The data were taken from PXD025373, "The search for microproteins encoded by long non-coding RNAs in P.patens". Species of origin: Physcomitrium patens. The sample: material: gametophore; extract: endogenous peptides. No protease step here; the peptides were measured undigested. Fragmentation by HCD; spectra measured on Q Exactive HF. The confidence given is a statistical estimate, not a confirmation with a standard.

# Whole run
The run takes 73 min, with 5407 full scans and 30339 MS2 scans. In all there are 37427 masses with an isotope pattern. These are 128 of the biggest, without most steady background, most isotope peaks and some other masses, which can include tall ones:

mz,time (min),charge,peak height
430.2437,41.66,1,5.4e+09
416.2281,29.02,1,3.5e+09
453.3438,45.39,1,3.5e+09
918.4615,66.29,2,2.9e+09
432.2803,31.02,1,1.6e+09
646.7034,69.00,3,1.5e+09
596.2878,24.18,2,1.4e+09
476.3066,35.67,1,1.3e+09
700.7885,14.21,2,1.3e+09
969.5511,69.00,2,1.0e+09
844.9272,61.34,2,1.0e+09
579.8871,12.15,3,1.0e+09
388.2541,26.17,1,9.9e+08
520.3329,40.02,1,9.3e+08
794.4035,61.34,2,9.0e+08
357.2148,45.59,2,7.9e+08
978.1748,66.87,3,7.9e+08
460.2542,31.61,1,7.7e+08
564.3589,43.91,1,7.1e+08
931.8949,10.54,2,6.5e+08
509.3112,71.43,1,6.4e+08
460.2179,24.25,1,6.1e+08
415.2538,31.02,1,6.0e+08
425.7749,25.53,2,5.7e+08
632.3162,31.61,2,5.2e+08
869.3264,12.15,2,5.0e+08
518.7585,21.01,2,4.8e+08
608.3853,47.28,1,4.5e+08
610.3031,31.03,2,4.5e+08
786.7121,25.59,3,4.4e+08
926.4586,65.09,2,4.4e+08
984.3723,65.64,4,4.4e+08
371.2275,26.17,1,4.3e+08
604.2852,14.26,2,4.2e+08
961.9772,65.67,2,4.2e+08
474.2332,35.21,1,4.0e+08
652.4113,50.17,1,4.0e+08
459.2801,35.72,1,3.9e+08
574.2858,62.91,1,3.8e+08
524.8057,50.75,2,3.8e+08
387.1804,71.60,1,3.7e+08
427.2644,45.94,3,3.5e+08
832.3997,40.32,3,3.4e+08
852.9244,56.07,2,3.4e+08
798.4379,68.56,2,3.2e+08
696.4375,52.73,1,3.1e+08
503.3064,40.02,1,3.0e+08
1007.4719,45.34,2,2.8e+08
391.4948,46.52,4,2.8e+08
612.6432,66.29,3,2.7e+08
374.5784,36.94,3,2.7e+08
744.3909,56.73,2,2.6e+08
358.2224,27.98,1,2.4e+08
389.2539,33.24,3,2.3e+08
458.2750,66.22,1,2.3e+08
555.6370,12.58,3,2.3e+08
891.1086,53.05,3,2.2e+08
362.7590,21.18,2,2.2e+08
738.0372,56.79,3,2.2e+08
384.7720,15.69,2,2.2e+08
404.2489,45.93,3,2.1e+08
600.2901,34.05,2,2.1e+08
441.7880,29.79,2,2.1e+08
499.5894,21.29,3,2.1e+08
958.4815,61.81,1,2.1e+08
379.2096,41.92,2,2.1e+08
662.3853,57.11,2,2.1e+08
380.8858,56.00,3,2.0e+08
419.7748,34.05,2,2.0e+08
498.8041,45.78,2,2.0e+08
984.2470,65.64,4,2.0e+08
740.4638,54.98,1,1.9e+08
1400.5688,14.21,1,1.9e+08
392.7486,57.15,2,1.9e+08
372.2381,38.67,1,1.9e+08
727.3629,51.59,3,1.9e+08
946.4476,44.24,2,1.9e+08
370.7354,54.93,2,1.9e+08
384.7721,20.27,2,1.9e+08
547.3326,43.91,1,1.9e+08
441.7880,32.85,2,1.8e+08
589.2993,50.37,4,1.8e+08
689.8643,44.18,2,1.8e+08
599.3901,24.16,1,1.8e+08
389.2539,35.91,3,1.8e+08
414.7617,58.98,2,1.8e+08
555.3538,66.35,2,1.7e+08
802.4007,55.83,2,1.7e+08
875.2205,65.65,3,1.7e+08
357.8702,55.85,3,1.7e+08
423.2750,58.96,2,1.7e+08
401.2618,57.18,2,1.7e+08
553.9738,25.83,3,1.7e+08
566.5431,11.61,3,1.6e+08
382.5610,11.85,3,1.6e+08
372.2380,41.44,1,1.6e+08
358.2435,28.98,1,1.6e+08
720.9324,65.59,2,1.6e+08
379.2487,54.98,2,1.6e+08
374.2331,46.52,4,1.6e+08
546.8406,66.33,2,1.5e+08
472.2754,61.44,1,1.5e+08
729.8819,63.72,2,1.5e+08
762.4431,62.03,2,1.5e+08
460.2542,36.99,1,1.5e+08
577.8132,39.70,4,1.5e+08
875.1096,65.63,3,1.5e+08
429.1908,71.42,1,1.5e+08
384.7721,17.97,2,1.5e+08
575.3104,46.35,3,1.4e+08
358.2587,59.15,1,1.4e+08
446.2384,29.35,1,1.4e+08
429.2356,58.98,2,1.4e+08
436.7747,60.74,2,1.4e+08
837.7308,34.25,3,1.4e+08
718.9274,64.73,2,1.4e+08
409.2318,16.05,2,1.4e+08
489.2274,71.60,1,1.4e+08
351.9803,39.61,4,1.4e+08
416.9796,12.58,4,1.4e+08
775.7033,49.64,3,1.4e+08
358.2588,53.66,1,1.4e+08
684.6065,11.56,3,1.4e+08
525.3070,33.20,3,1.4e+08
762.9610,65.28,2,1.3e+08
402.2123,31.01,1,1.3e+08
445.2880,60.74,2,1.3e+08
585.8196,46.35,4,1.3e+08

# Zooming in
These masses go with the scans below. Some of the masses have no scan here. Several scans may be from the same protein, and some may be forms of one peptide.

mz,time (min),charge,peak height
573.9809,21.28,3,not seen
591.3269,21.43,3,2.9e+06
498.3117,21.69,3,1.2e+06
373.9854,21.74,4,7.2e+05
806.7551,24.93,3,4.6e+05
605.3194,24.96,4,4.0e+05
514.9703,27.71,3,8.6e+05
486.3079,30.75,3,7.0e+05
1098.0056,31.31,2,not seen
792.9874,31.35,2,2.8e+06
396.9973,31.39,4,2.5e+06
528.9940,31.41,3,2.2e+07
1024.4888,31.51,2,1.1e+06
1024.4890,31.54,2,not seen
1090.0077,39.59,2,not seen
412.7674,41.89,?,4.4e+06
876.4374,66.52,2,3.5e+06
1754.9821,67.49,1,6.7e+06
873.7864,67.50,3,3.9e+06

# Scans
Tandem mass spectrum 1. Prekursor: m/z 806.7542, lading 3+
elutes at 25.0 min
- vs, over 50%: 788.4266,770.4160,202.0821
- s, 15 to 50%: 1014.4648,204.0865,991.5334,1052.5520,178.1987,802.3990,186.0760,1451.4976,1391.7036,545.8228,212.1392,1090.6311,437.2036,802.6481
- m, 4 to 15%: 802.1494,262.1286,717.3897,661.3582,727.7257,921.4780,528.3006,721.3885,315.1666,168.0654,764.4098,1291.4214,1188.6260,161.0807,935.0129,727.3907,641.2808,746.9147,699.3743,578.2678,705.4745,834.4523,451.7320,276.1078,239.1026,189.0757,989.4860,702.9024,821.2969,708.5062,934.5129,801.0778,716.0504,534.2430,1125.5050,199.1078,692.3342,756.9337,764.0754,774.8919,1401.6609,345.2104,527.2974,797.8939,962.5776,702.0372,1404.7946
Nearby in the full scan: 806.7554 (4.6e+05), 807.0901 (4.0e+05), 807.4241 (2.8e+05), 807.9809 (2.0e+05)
Peaks accounted for:
- y2, 239.1026
- y4, 437.2036
- y10, 1014.4648
- y21^2, 1052.5520
- y21^3, 702.0372
- b2, 202.0821
- b3, 315.1666
- b14, 1404.7946
- b14^2, 702.9024
- b19^2, 934.5129
- b20^2, 991.5334
- y11-NH3, 1125.5050
- precursor-NH3^3, 801.0778
- int(PTGAHN), 578.2678
- b19^2 13C, 935.0129
Potential peptides: {"SNLPGLKKPAAAQQPTGAHNPTYG": "90%"}
Protein: GRAM domain-containing protein (LOC112274821, A0A2K1IMD1)

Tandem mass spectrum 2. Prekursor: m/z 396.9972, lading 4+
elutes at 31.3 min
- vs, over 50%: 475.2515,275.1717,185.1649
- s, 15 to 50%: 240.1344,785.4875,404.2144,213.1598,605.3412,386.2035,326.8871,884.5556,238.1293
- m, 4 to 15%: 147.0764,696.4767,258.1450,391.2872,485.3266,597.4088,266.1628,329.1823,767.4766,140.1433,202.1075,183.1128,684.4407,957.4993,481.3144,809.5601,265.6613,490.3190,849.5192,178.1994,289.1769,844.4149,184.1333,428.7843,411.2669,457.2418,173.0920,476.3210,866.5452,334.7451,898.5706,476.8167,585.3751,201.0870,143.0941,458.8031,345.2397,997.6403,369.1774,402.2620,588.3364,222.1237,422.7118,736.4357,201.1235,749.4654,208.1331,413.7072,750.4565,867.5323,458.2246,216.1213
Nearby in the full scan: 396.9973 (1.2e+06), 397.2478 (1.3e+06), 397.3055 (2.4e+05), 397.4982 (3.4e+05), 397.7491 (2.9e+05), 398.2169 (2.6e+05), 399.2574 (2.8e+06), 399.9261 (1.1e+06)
Peaks accounted for:
- y1, 147.0764
- y2, 275.1717
- y3, 404.2144
- y4, 475.2515
- y4^2, 238.1293
- y5, 588.3364
- b2, 213.1598
- b6, 696.4767
- b7, 809.5601
- b9, 997.6403
- y2-NH3, 258.1450
- y3-H2O, 386.2035
- y4-H2O, 457.2418
- y4-NH3, 458.2246
- b9-H2O^2, 490.3190
- a2, 185.1649
- int(AE-CO), 173.0920
- int(LS-H2O), 183.1128
- int(AE), 201.0870
- int(LS), 201.1235
- int(AEK), 329.1823
Potential peptides: {"IVKKNILSTIAEKQ": "99%"}
Protein: protein disulfide-isomerase (LOC112281717, A0A2K1KP63)

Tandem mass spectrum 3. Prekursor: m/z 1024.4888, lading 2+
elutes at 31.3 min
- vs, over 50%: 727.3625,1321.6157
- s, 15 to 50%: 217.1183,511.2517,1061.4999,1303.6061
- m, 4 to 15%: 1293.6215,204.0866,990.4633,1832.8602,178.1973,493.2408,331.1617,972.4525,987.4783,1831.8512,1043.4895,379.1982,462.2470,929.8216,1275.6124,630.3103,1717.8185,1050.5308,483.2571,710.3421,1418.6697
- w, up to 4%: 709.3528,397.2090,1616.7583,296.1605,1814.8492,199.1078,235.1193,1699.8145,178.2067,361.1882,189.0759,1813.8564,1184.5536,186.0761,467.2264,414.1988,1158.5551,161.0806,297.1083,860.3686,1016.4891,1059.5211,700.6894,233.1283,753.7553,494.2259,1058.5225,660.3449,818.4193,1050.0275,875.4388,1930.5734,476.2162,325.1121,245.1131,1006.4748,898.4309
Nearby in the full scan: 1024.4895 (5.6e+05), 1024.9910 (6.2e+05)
Peaks accounted for:
- y2, 217.1183
- y3, 331.1617
- y6, 630.3103
- y7, 727.3625
- y9, 987.4783
- y10, 1058.5225
- y18, 1813.8564
- b2, 235.1193
- b4, 462.2470
- b6, 660.3449
- b8, 818.4193
- b9, 875.4388
- b10, 990.4633
- b11, 1061.4999
- b12, 1158.5551
- b13, 1321.6157
- b14, 1418.6697
- b16, 1616.7583
- b17, 1717.8185
- b18, 1831.8512
- y2-H2O, 199.1078
- y4-H2O, 414.1988
- y7-H2O, 709.3528
- y7-NH3, 710.3421
- b10-H2O, 972.4525
- b11-H2O, 1043.4895
- b13-H2O, 1303.6061
- b17-H2O, 1699.8145
- b18-NH3, 1814.8492
- a13, 1293.6215
- int(PPT), 296.1605
- int(PPTT), 397.2090
- int(PPTTN), 511.2517
- y10 13C, 1059.5211
- b18 13C, 1832.8602
Potential peptides: {"HPINPTTGGDAPYPPTTNPT": "99%"}
Protein: GRAM domain-containing protein (LOC112274821, A0A2K1IMD1)

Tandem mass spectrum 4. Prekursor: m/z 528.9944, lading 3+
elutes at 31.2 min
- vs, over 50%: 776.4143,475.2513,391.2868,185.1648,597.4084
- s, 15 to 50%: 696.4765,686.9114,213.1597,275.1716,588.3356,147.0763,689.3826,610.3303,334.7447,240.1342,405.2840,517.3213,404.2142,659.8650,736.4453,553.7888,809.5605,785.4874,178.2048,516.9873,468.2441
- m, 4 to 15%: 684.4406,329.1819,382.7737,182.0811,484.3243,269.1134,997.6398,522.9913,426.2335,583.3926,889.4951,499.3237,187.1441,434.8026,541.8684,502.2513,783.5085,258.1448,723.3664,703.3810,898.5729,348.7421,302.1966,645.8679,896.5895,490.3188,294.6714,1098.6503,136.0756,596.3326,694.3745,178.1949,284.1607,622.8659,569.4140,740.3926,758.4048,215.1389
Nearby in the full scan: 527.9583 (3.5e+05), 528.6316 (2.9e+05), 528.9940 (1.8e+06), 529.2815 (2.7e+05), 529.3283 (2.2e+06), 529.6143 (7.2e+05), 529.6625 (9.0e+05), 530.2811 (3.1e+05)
The same neutral mass as scan 2, at another charge and at about the same time. The peaks in common include that scan's b6, b7, b9, y1, y2, y3, y4 and y5.
Peaks accounted for:
- y1, 147.0763
- y2, 275.1716
- y3, 404.2142
- y4, 475.2513
- y5, 588.3356
- y5^2, 294.6714
- y6, 689.3826
- y7, 776.4143
- y8, 889.4951
- y11^2, 622.8659
- y12^2, 686.9114
- y13^2, 736.4453
- b2, 213.1597
- b5, 583.3926
- b6, 696.4765
- b6^2, 348.7421
- b7, 809.5605
- b7^2, 405.2840
- b8, 896.5895
- b9, 997.6398
- b9^2, 499.3237
- y2-NH3, 258.1448
- y7-H2O, 758.4048
- b9-H2O^2, 490.3188
- a2, 185.1648
- precursor-H2O^3, 522.9913
- int(TI-CO), 187.1441
- int(TI), 215.1389
- int(AEK), 329.1819
- int(KKNI), 484.3243
Potential peptides: {"IVKKNILSTIAEKQ": "99%"}
Protein: protein disulfide-isomerase (LOC112281717, A0A2K1KP63)

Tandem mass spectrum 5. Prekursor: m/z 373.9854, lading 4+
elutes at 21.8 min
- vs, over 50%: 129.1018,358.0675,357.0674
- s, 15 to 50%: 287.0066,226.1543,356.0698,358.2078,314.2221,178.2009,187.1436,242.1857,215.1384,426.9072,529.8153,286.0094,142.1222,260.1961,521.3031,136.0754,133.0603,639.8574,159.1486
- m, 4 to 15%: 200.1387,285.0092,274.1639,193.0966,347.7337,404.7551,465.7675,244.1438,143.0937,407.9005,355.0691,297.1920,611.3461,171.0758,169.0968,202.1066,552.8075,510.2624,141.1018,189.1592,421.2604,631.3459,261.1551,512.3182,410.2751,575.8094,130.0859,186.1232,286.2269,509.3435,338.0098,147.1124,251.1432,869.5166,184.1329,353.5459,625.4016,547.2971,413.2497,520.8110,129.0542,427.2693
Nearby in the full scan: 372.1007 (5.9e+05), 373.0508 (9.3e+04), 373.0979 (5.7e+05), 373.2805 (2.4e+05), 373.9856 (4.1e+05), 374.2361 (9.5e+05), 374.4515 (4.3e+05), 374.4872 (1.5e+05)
Peaks accounted for:
- y1, 133.0603
- y2, 261.1551
- y3, 358.2078
- y8, 869.5166
- b2, 215.1384
- a2, 187.1436
Potential peptides: {"ITPAKIVGKNIPKN": "90%"}
Protein: Large ribosomal subunit protein uL3c (LOC112293294, A0A2K1J6M7)

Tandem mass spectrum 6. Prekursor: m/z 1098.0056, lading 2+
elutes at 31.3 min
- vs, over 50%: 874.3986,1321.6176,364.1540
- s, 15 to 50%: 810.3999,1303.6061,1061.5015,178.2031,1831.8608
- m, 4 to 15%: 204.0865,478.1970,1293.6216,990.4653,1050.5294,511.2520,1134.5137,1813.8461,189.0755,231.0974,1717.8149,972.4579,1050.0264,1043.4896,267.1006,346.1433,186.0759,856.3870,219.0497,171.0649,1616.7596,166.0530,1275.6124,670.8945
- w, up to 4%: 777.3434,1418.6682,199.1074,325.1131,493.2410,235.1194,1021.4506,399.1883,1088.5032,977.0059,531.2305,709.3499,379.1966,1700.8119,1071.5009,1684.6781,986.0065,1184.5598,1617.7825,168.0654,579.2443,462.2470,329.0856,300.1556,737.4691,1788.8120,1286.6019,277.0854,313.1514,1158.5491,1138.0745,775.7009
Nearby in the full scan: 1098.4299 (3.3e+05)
Compared with scan 3, the neutral mass is about 147.03 Da heavier. Recurring here: scan 3's b10, b11, b12, b13, b14, b16, b17 and b18. Shifted by that mass: scan 3's y2 to 364.1540 (y3 here), y3 to 478.1970 (y4 here), y6 to 777.3434 (y7 here), y7 to 874.3986 (y8 here), y9 to 1134.5137 (y10 here).
Peaks accounted for:
- y1, 166.0530
- y2, 267.1006
- y3, 364.1540
- y4, 478.1970
- y5, 579.2443
- y7, 777.3434
- y8, 874.3986
- y10, 1134.5137
- b2, 235.1194
- b4, 462.2470
- b10, 990.4653
- b11, 1061.5015
- b12, 1158.5491
- b13, 1321.6176
- b14, 1418.6682
- b16, 1616.7596
- b17, 1717.8149
- b18, 1831.8608
- y3-CH4SO, 300.1556
- y3-H2O, 346.1433
- y8-CH4SO, 810.3999
- y8-H2O, 856.3870
- b10-H2O, 972.4579
- b11-H2O, 1043.4896
- b13-H2O, 1303.6061
- b18-H2O, 1813.8461
- a13, 1293.6216
- int(PT), 199.1074
- int(NPT), 313.1514
- int(PPTTN), 511.2520
Potential peptides: {"HPINPTTGGDAPYPPTTNPTM(ox)": "99%"}
Protein: GRAM domain-containing protein (LOC112274821, A0A2K1IMD1)

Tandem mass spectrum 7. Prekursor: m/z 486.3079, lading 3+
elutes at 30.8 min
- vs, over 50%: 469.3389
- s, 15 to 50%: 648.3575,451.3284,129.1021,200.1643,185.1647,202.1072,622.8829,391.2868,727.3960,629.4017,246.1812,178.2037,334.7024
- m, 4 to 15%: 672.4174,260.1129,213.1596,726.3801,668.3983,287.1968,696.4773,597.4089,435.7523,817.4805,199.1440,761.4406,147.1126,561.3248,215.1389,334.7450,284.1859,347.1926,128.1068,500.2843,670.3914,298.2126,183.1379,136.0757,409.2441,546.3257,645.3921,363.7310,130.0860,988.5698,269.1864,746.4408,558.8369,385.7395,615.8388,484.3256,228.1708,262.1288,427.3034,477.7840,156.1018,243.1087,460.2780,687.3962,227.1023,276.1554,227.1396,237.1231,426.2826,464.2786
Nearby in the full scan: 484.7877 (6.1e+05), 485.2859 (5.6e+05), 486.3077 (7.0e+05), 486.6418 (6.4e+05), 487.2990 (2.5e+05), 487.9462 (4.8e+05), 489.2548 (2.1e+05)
Against scan 2, the neutral mass is about 128.06 Da lighter. Recurring here: scan 2's b2 and b6. Shifted by that mass: that scan's y2 to 147.1126 (y1 here), y3 to 276.1554 (y2 here), y4 to 347.1926 (y3 here), y5 to 460.2780 (y4 here).
Peaks accounted for:
- y1, 147.1126
- y2, 276.1554
- y3, 347.1926
- y4, 460.2780
- y5, 561.3248
- y6, 648.3575
- y7, 761.4406
- y9, 988.5698
- y10^2, 558.8369
- y11^2, 622.8829
- y12^2, 672.4174
- b2, 213.1596
- b6, 696.4773
- y1-H2O, 129.1021
- y1-NH3, 130.0860
- a2, 185.1647
- int(KKNI), 484.3256
Potential peptides: {"IVKKNILSTIAEK": "99%"}
Protein: protein disulfide-isomerase (LOC112281717, A0A2K1KP63)

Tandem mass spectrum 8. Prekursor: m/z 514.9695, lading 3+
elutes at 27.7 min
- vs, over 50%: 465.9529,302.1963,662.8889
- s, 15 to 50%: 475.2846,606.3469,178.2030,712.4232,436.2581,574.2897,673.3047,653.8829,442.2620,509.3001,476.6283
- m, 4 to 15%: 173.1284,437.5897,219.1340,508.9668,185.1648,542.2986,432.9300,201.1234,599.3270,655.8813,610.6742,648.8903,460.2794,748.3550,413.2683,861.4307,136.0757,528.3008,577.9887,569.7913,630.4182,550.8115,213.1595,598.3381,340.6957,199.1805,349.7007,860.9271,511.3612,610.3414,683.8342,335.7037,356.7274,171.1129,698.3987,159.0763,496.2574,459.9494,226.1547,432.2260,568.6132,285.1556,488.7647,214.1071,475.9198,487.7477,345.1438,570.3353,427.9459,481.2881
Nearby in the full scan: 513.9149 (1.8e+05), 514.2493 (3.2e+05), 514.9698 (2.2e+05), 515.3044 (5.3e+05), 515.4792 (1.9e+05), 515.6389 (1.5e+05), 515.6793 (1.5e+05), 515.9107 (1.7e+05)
Peaks accounted for:
- y2, 219.1340
- y6, 630.4182
- y14^3, 476.6283
- b6, 599.3270
- b7, 698.3987
- b7^2, 349.7007
- b11^2, 542.2986
- b12^2, 606.3469
- b13^2, 662.8889
- b14^2, 712.4232
- y2-H2O, 201.1234
- b7-H2O^2, 340.6957
- b13-H2O^2, 653.8829
- a2, 159.0763
- precursor-H2O^3, 508.9668
- precursor-NH3^3, 509.3001
Potential peptides: {"DAARGKVSQGIKLVT": "99%"}
Protein: GRAM domain-containing protein (LOC112274821, A0A2K1IMD1)

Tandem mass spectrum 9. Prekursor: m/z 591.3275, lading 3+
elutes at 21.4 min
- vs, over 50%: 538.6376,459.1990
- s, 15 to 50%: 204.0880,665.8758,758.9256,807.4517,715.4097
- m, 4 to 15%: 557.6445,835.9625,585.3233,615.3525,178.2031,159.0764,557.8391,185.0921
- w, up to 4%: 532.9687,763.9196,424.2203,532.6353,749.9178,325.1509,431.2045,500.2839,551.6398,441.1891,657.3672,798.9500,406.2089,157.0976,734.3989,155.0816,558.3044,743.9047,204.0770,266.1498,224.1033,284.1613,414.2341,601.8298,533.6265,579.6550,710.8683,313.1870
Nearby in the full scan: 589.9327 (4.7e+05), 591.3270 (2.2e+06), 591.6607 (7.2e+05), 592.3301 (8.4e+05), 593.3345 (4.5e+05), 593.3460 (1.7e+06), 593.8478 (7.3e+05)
Peaks accounted for:
- y11^2, 557.8391
- y12^2, 615.3525
- y13^2, 665.8758
- y14^2, 715.4097
- y15^2, 758.9256
- y16^2, 807.4517
- y16^3, 538.6376
- y17^2, 835.9625
- y17^3, 557.6445
- b2, 159.0764
- y13-NH3^2, 657.3672
- y15-H2O^2, 749.9178
- b4-H2O, 325.1509
- b5-H2O, 424.2203
- precursor-H2O^3, 585.3233
- int(PSV-H2O), 266.1498
- int(PSV), 284.1613
Potential peptides: {"TGPSVTDAARGKVSQGIK": "90%"}
Protein: GRAM domain-containing protein (LOC112274821, A0A2K1IMD1)

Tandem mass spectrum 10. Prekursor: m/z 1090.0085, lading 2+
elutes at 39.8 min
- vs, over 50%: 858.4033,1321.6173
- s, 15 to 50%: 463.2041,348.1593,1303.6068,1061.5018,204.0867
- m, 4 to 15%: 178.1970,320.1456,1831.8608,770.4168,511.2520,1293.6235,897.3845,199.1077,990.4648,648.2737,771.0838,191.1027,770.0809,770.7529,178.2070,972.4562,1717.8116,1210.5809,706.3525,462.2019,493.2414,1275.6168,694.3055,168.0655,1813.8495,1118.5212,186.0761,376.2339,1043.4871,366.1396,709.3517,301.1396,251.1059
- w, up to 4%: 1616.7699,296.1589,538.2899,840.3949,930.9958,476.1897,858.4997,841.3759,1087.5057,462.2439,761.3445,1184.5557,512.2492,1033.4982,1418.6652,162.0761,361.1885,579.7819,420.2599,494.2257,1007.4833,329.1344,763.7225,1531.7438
Relative to scan 6, the neutral mass is about 15.99 Da lighter. Shared peaks include that scan's b4, b10, b11, b13, b14, b16, b17 and b18. Moved by the same mass: scan 6's y2 to 251.1059, y3 to 348.1593, y4 to 462.2019, y7 to 761.3445, y8 to 858.4033.
Peaks accounted for:
- y2, 251.1059
- y3, 348.1593
- y4, 462.2019
- y7, 761.3445
- y8, 858.4033
- y10, 1118.5212
- b4, 462.2439
- b10, 990.4648
- b11, 1061.5018
- b12^2, 579.7819
- b13, 1321.6173
- b14, 1418.6652
- b16, 1616.7699
- b17, 1717.8116
- b18, 1831.8608
- y8-H2O, 840.3949
- y8-NH3, 841.3759
- b10-H2O, 972.4562
- b11-H2O, 1043.4871
- b13-H2O, 1303.6068
- b18-H2O, 1813.8495
- a13, 1293.6235
- int(PT), 199.1077
- int(PPT), 296.1589
- int(PPTTN), 511.2520
Potential peptides: {"HPINPTTGGDAPYPPTTNPTM": "99%"}
Protein: GRAM domain-containing protein (LOC112274821, A0A2K1IMD1)

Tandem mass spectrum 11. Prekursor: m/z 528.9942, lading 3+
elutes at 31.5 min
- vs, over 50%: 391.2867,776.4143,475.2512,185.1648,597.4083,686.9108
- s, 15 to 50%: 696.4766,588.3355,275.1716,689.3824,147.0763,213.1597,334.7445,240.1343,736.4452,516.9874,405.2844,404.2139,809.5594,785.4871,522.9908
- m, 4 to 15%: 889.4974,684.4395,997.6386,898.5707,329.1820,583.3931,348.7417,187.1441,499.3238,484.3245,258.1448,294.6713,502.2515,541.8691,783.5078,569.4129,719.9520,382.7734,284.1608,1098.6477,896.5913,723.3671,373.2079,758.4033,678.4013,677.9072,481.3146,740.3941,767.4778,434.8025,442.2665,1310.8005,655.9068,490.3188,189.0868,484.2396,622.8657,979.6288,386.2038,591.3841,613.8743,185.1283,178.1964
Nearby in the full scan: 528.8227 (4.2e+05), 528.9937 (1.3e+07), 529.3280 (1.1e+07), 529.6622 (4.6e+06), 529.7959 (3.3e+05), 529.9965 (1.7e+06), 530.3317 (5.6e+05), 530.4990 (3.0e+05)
The same precursor as scan 4 and at about the same time. Recurring here: scan 4's y5, y5^2, y6, y7, y8, y11^2, y12^2 and y13^2.
Peaks accounted for:
- y1, 147.0763
- y2, 275.1716
- y3, 404.2139
- y4, 475.2512
- y5, 588.3355
- y5^2, 294.6713
- y6, 689.3824
- y7, 776.4143
- y8, 889.4974
- y11^2, 622.8657
- y12^2, 686.9108
- y13^2, 736.4452
- b2, 213.1597
- b5, 583.3931
- b6, 696.4766
- b6^2, 348.7417
- b7, 809.5594
- b7^2, 405.2844
- b8, 896.5913
- b9, 997.6386
- b9^2, 499.3238
- b11^2, 591.3841
- b12, 1310.8005
- b12^2, 655.9068
- b13^2, 719.9520
- y2-NH3, 258.1448
- y3-H2O, 386.2038
- y7-H2O, 758.4033
- y12-H2O^2, 677.9072
- y12-NH3^2, 678.4013
- b9-H2O, 979.6288
- b9-H2O^2, 490.3188
- a2, 185.1648
- precursor-H2O^3, 522.9908
- int(IA), 185.1283
- int(ST), 189.0868
- int(AEK), 329.1820
- int(STIA), 373.2079
- int(IAEK), 442.2665
- int(KKNI), 484.3245
Potential peptides: {"IVKKNILSTIAEKQ": "99%"}
Protein: protein disulfide-isomerase (LOC112281717, A0A2K1KP63)

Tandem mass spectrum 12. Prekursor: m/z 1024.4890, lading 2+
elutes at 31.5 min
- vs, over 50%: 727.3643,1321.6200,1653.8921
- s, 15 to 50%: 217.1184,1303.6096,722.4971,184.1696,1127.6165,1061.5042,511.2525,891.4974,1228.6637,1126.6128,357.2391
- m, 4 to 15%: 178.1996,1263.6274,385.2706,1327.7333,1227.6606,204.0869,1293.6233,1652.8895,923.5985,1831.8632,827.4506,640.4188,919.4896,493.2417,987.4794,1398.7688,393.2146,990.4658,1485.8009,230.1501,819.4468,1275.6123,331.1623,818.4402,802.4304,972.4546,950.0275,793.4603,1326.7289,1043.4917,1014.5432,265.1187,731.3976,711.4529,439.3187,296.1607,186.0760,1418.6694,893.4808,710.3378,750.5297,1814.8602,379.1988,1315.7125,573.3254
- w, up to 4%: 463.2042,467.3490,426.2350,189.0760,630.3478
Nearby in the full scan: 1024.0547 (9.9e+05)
The same precursor as scan 3 and at about the same time. Recurring here: scan 3's b11, b13, b14, b18, y2, y3, y7 and y9.
Peaks accounted for:
- y2, 217.1184
- y3, 331.1623
- y7, 727.3643
- y9, 987.4794
- b10, 990.4658
- b11, 1061.5042
- b13, 1321.6200
- b14, 1418.6694
- b18, 1831.8632
- y7-NH3, 710.3378
- b10-H2O, 972.4546
- b11-H2O, 1043.4917
- b13-H2O, 1303.6096
- a13, 1293.6233
- int(PPT), 296.1607
- int(INPT), 426.2350
- int(PPTTN), 511.2525
Potential peptides: {"HPINPTTGGDAPYPPTTNPT": "90%"}
Protein: GRAM domain-containing protein (LOC112274821, A0A2K1IMD1)

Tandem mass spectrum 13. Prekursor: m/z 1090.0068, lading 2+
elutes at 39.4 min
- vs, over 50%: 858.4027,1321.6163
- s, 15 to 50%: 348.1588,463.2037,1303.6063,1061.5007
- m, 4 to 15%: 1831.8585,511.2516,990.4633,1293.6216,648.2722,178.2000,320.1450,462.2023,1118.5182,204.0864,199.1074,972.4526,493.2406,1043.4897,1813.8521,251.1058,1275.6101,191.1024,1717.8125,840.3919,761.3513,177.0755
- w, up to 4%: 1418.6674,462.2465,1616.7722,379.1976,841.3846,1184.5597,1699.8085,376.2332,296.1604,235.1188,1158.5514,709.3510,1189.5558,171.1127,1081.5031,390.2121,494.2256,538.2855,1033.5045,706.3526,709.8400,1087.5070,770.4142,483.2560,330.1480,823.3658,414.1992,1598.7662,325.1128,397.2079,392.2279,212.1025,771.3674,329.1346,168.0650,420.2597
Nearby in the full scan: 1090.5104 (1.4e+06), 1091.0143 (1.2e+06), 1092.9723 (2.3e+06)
The same precursor as scan 10 and at about the same time. Recurring here: scan 10's b17, b18, y2, y3, y4, y7, y8 and y10.
Peaks accounted for:
- y2, 251.1058
- y3, 348.1588
- y4, 462.2023
- y7, 761.3513
- y8, 858.4027
- y10, 1118.5182
- y11, 1189.5558
- b2, 235.1188
- b4, 462.2465
- b10, 990.4633
- b11, 1061.5007
- b12, 1158.5514
- b13, 1321.6163
- b14, 1418.6674
- b14^2, 709.8400
- b16, 1616.7722
- b17, 1717.8125
- b18, 1831.8585
- y3-H2O, 330.1480
- y8-H2O, 840.3919
- b10-H2O, 972.4526
- b11-H2O, 1043.4897
- b13-H2O, 1303.6063
- b16-H2O, 1598.7662
- b17-H2O, 1699.8085
- b18-H2O, 1813.8521
- a11, 1033.5045
- a13, 1293.6216
- precursor-NH3^2, 1081.5031
- int(PT-CO), 171.1127
- int(PT), 199.1074
- int(NP), 212.1025
- int(PPT), 296.1604
- int(PPTT), 397.2079
- int(NPTT), 414.1992
- int(PPTTN), 511.2516
Potential peptides: {"HPINPTTGGDAPYPPTTNPTM": "99%"}
Protein: GRAM domain-containing protein (LOC112274821, A0A2K1IMD1)

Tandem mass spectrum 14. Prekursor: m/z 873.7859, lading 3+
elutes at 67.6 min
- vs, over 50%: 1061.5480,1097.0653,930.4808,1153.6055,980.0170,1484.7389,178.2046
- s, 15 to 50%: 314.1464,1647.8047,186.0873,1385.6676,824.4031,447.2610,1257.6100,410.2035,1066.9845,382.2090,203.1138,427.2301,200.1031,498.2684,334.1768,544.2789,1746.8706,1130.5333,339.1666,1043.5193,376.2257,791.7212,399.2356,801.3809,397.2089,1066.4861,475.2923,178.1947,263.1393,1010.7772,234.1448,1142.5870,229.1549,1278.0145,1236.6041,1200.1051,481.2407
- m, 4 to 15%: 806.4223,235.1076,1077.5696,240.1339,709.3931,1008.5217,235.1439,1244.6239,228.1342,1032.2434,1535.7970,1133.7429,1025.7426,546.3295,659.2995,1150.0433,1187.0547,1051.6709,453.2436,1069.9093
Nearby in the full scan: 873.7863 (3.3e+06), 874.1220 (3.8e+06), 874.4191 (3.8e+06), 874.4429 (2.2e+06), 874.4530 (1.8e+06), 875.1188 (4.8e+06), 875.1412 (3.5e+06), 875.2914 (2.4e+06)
Peaks accounted for:
- y2, 234.1448
- y3, 397.2089
- y4, 544.2789
- y5, 659.2995
- y7, 801.3809
- y9, 1043.5193
- y10, 1142.5870
- y11, 1257.6100
- y12, 1385.6676
- y13, 1484.7389
- y14, 1647.8047
- y14^2, 824.4031
- y15, 1746.8706
- y16^2, 930.4808
- y17^2, 980.0170
- y18^2, 1061.5480
- y19^2, 1097.0653
- y20^2, 1153.6055
- b3, 186.0873
- b4, 314.1464
- b5, 427.2301
- b6, 498.2684
- b5-NH3, 410.2035
- b6-NH3, 481.2407
- a5, 399.2356
- int(AQ), 200.1031
- int(VQ), 228.1342
- int(AY), 235.1076
- int(YV-CO), 235.1439
- int(YV), 263.1393
- int(AYV), 334.1768
- int(YVI), 376.2257
- int(LAYV), 447.2610
- int(YVIV), 475.2923
Potential peptides: {"GGAQLAYVIVYVQDVNKAADFYSK": "99%"}
Protein: VOC domain-containing protein (LOC112296056, A0A2K1IWS5)

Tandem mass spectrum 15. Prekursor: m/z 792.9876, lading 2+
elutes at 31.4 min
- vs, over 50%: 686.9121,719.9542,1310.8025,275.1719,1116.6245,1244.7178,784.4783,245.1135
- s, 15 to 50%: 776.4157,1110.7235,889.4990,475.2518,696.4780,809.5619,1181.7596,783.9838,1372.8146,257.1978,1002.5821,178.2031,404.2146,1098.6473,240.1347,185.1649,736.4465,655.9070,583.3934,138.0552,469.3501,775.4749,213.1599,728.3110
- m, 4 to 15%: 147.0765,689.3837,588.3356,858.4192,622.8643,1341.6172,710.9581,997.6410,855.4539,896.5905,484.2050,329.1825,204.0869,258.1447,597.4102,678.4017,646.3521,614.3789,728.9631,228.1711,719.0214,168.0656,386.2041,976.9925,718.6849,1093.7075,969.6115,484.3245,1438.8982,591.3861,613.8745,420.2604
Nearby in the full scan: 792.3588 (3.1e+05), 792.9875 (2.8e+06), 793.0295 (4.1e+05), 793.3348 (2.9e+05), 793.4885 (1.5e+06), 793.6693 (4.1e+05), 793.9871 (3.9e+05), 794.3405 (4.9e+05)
The same neutral mass as scan 11, in a different charge state and at about the same time. Recurring here: scan 11's y4, y5, y6, y7, y8, y11^2, y12^2 and y13^2.
Peaks accounted for:
- y1, 147.0765
- y2, 275.1719
- y3, 404.2146
- y4, 475.2518
- y5, 588.3356
- y6, 689.3837
- y7, 776.4157
- y8, 889.4990
- y9, 1002.5821
- y10, 1116.6245
- y11, 1244.7178
- y11^2, 622.8643
- y12, 1372.8146
- y12^2, 686.9121
- y13^2, 736.4465
- b2, 213.1599
- b4, 469.3501
- b5, 583.3934
- b6, 696.4780
- b7, 809.5619
- b8, 896.5905
- b9, 997.6410
- b10, 1110.7235
- b11, 1181.7596
- b11^2, 591.3861
- b12, 1310.8025
- b12^2, 655.9070
- b13, 1438.8982
- b13^2, 719.9542
- y2-NH3, 258.1447
- y3-H2O, 386.2041
- y12-NH3^2, 678.4017
- b10-NH3, 1093.7075
- a2, 185.1649
- precursor-H2O^2, 783.9838
- precursor-NH3^2, 784.4783
- int(VK), 228.1711
- int(KK), 257.1978
- int(AEK), 329.1825
- int(KKNI), 484.3245
Potential peptides: {"IVKKNILSTIAEKQ": "99%"}
Protein: protein disulfide-isomerase (LOC112281717, A0A2K1KP63)

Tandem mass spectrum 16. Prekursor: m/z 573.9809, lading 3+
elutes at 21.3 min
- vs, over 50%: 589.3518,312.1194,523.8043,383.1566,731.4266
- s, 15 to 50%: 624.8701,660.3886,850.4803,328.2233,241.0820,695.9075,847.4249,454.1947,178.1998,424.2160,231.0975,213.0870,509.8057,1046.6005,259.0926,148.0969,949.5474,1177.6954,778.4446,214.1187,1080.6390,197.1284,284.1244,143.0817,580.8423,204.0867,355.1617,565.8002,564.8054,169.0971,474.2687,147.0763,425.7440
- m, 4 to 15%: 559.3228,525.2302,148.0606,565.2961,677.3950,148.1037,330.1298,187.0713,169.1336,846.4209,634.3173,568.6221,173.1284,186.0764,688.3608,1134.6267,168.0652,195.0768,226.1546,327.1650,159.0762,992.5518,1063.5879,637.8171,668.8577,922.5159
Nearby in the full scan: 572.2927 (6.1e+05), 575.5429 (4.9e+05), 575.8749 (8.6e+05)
Peaks accounted for:
- y3, 328.2233
- y10, 1080.6390
- y11, 1177.6954
- y11^2, 589.3518
- y12^2, 624.8701
- y13^2, 660.3886
- y14^2, 695.9075
- y15^2, 731.4266
- b2, 259.0926
- b3, 330.1298
- y11-NH3^2, 580.8423
- b2-H2O, 241.0820
- b3-H2O, 312.1194
- b4-H2O, 383.1566
- b5-H2O, 454.1947
- b6-H2O, 525.2302
- a2, 231.0975
- int(AA), 143.0817
- int(AP), 169.0971
- int(PV-CO), 169.1336
- int(PV), 197.1284
- int(AAA), 214.1187
Potential peptides: {"EEAAAAPPAKKEAQPVI": "90%"}
Protein: Uncharacterized protein (LOC112277048, A0A2K1IHL7)

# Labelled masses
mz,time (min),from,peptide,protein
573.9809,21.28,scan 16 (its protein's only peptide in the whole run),EEAAAAPPAKKEAQPVI,Uncharacterized protein (A0A2K1IHL7) (rests on one peptide)
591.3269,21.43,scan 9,TGPSVTDAARGKVSQGIK,GRAM domain-containing protein (A0A2K1IMD1)
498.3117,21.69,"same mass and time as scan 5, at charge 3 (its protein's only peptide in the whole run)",ITPAKIVGKNIPKN,Large ribosomal subunit protein uL3c (A0A2K1J6M7) (rests on one peptide)
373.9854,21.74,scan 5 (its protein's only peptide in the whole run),ITPAKIVGKNIPKN,Large ribosomal subunit protein uL3c (A0A2K1J6M7) (rests on one peptide)
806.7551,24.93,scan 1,SNLPGLKKPAAAQQPTGAHNPTYG,GRAM domain-containing protein (A0A2K1IMD1)
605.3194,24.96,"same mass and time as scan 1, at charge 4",SNLPGLKKPAAAQQPTGAHNPTYG,GRAM domain-containing protein (A0A2K1IMD1)
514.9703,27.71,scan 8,DAARGKVSQGIKLVT,GRAM domain-containing protein (A0A2K1IMD1)
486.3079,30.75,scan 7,IVKKNILSTIAEK,protein disulfide-isomerase (A0A2K1KP63)
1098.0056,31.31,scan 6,HPINPTTGGDAPYPPTTNPTM(ox),GRAM domain-containing protein (A0A2K1IMD1)
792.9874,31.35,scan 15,IVKKNILSTIAEKQ,protein disulfide-isomerase (A0A2K1KP63)
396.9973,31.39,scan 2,IVKKNILSTIAEKQ,protein disulfide-isomerase (A0A2K1KP63)
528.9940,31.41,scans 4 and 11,IVKKNILSTIAEKQ,protein disulfide-isomerase (A0A2K1KP63)
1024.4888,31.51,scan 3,HPINPTTGGDAPYPPTTNPT,GRAM domain-containing protein (A0A2K1IMD1)
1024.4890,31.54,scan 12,HPINPTTGGDAPYPPTTNPT,GRAM domain-containing protein (A0A2K1IMD1)
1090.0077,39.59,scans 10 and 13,HPINPTTGGDAPYPPTTNPTM,GRAM domain-containing protein (A0A2K1IMD1)
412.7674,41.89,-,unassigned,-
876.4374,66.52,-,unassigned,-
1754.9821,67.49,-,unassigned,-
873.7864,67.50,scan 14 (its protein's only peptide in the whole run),GGAQLAYVIVYVQDVNKAADFYSK,VOC domain-containing protein (A0A2K1IWS5) (rests on one peptide)

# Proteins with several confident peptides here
- Scans 1, 3, 6, 8, 9, 10, 12 and 13: 5 peptides of GRAM domain-containing protein (LOC112274821, A0A2K1IMD1). These scans cover residues 220-240, 384-407 and 413-433 of its 433 residues.
- Scans 2, 4, 7, 11 and 15: 2 peptides of protein disulfide-isomerase (LOC112281717, A0A2K1KP63). These scans cover residues 354-367 of its 367 residues.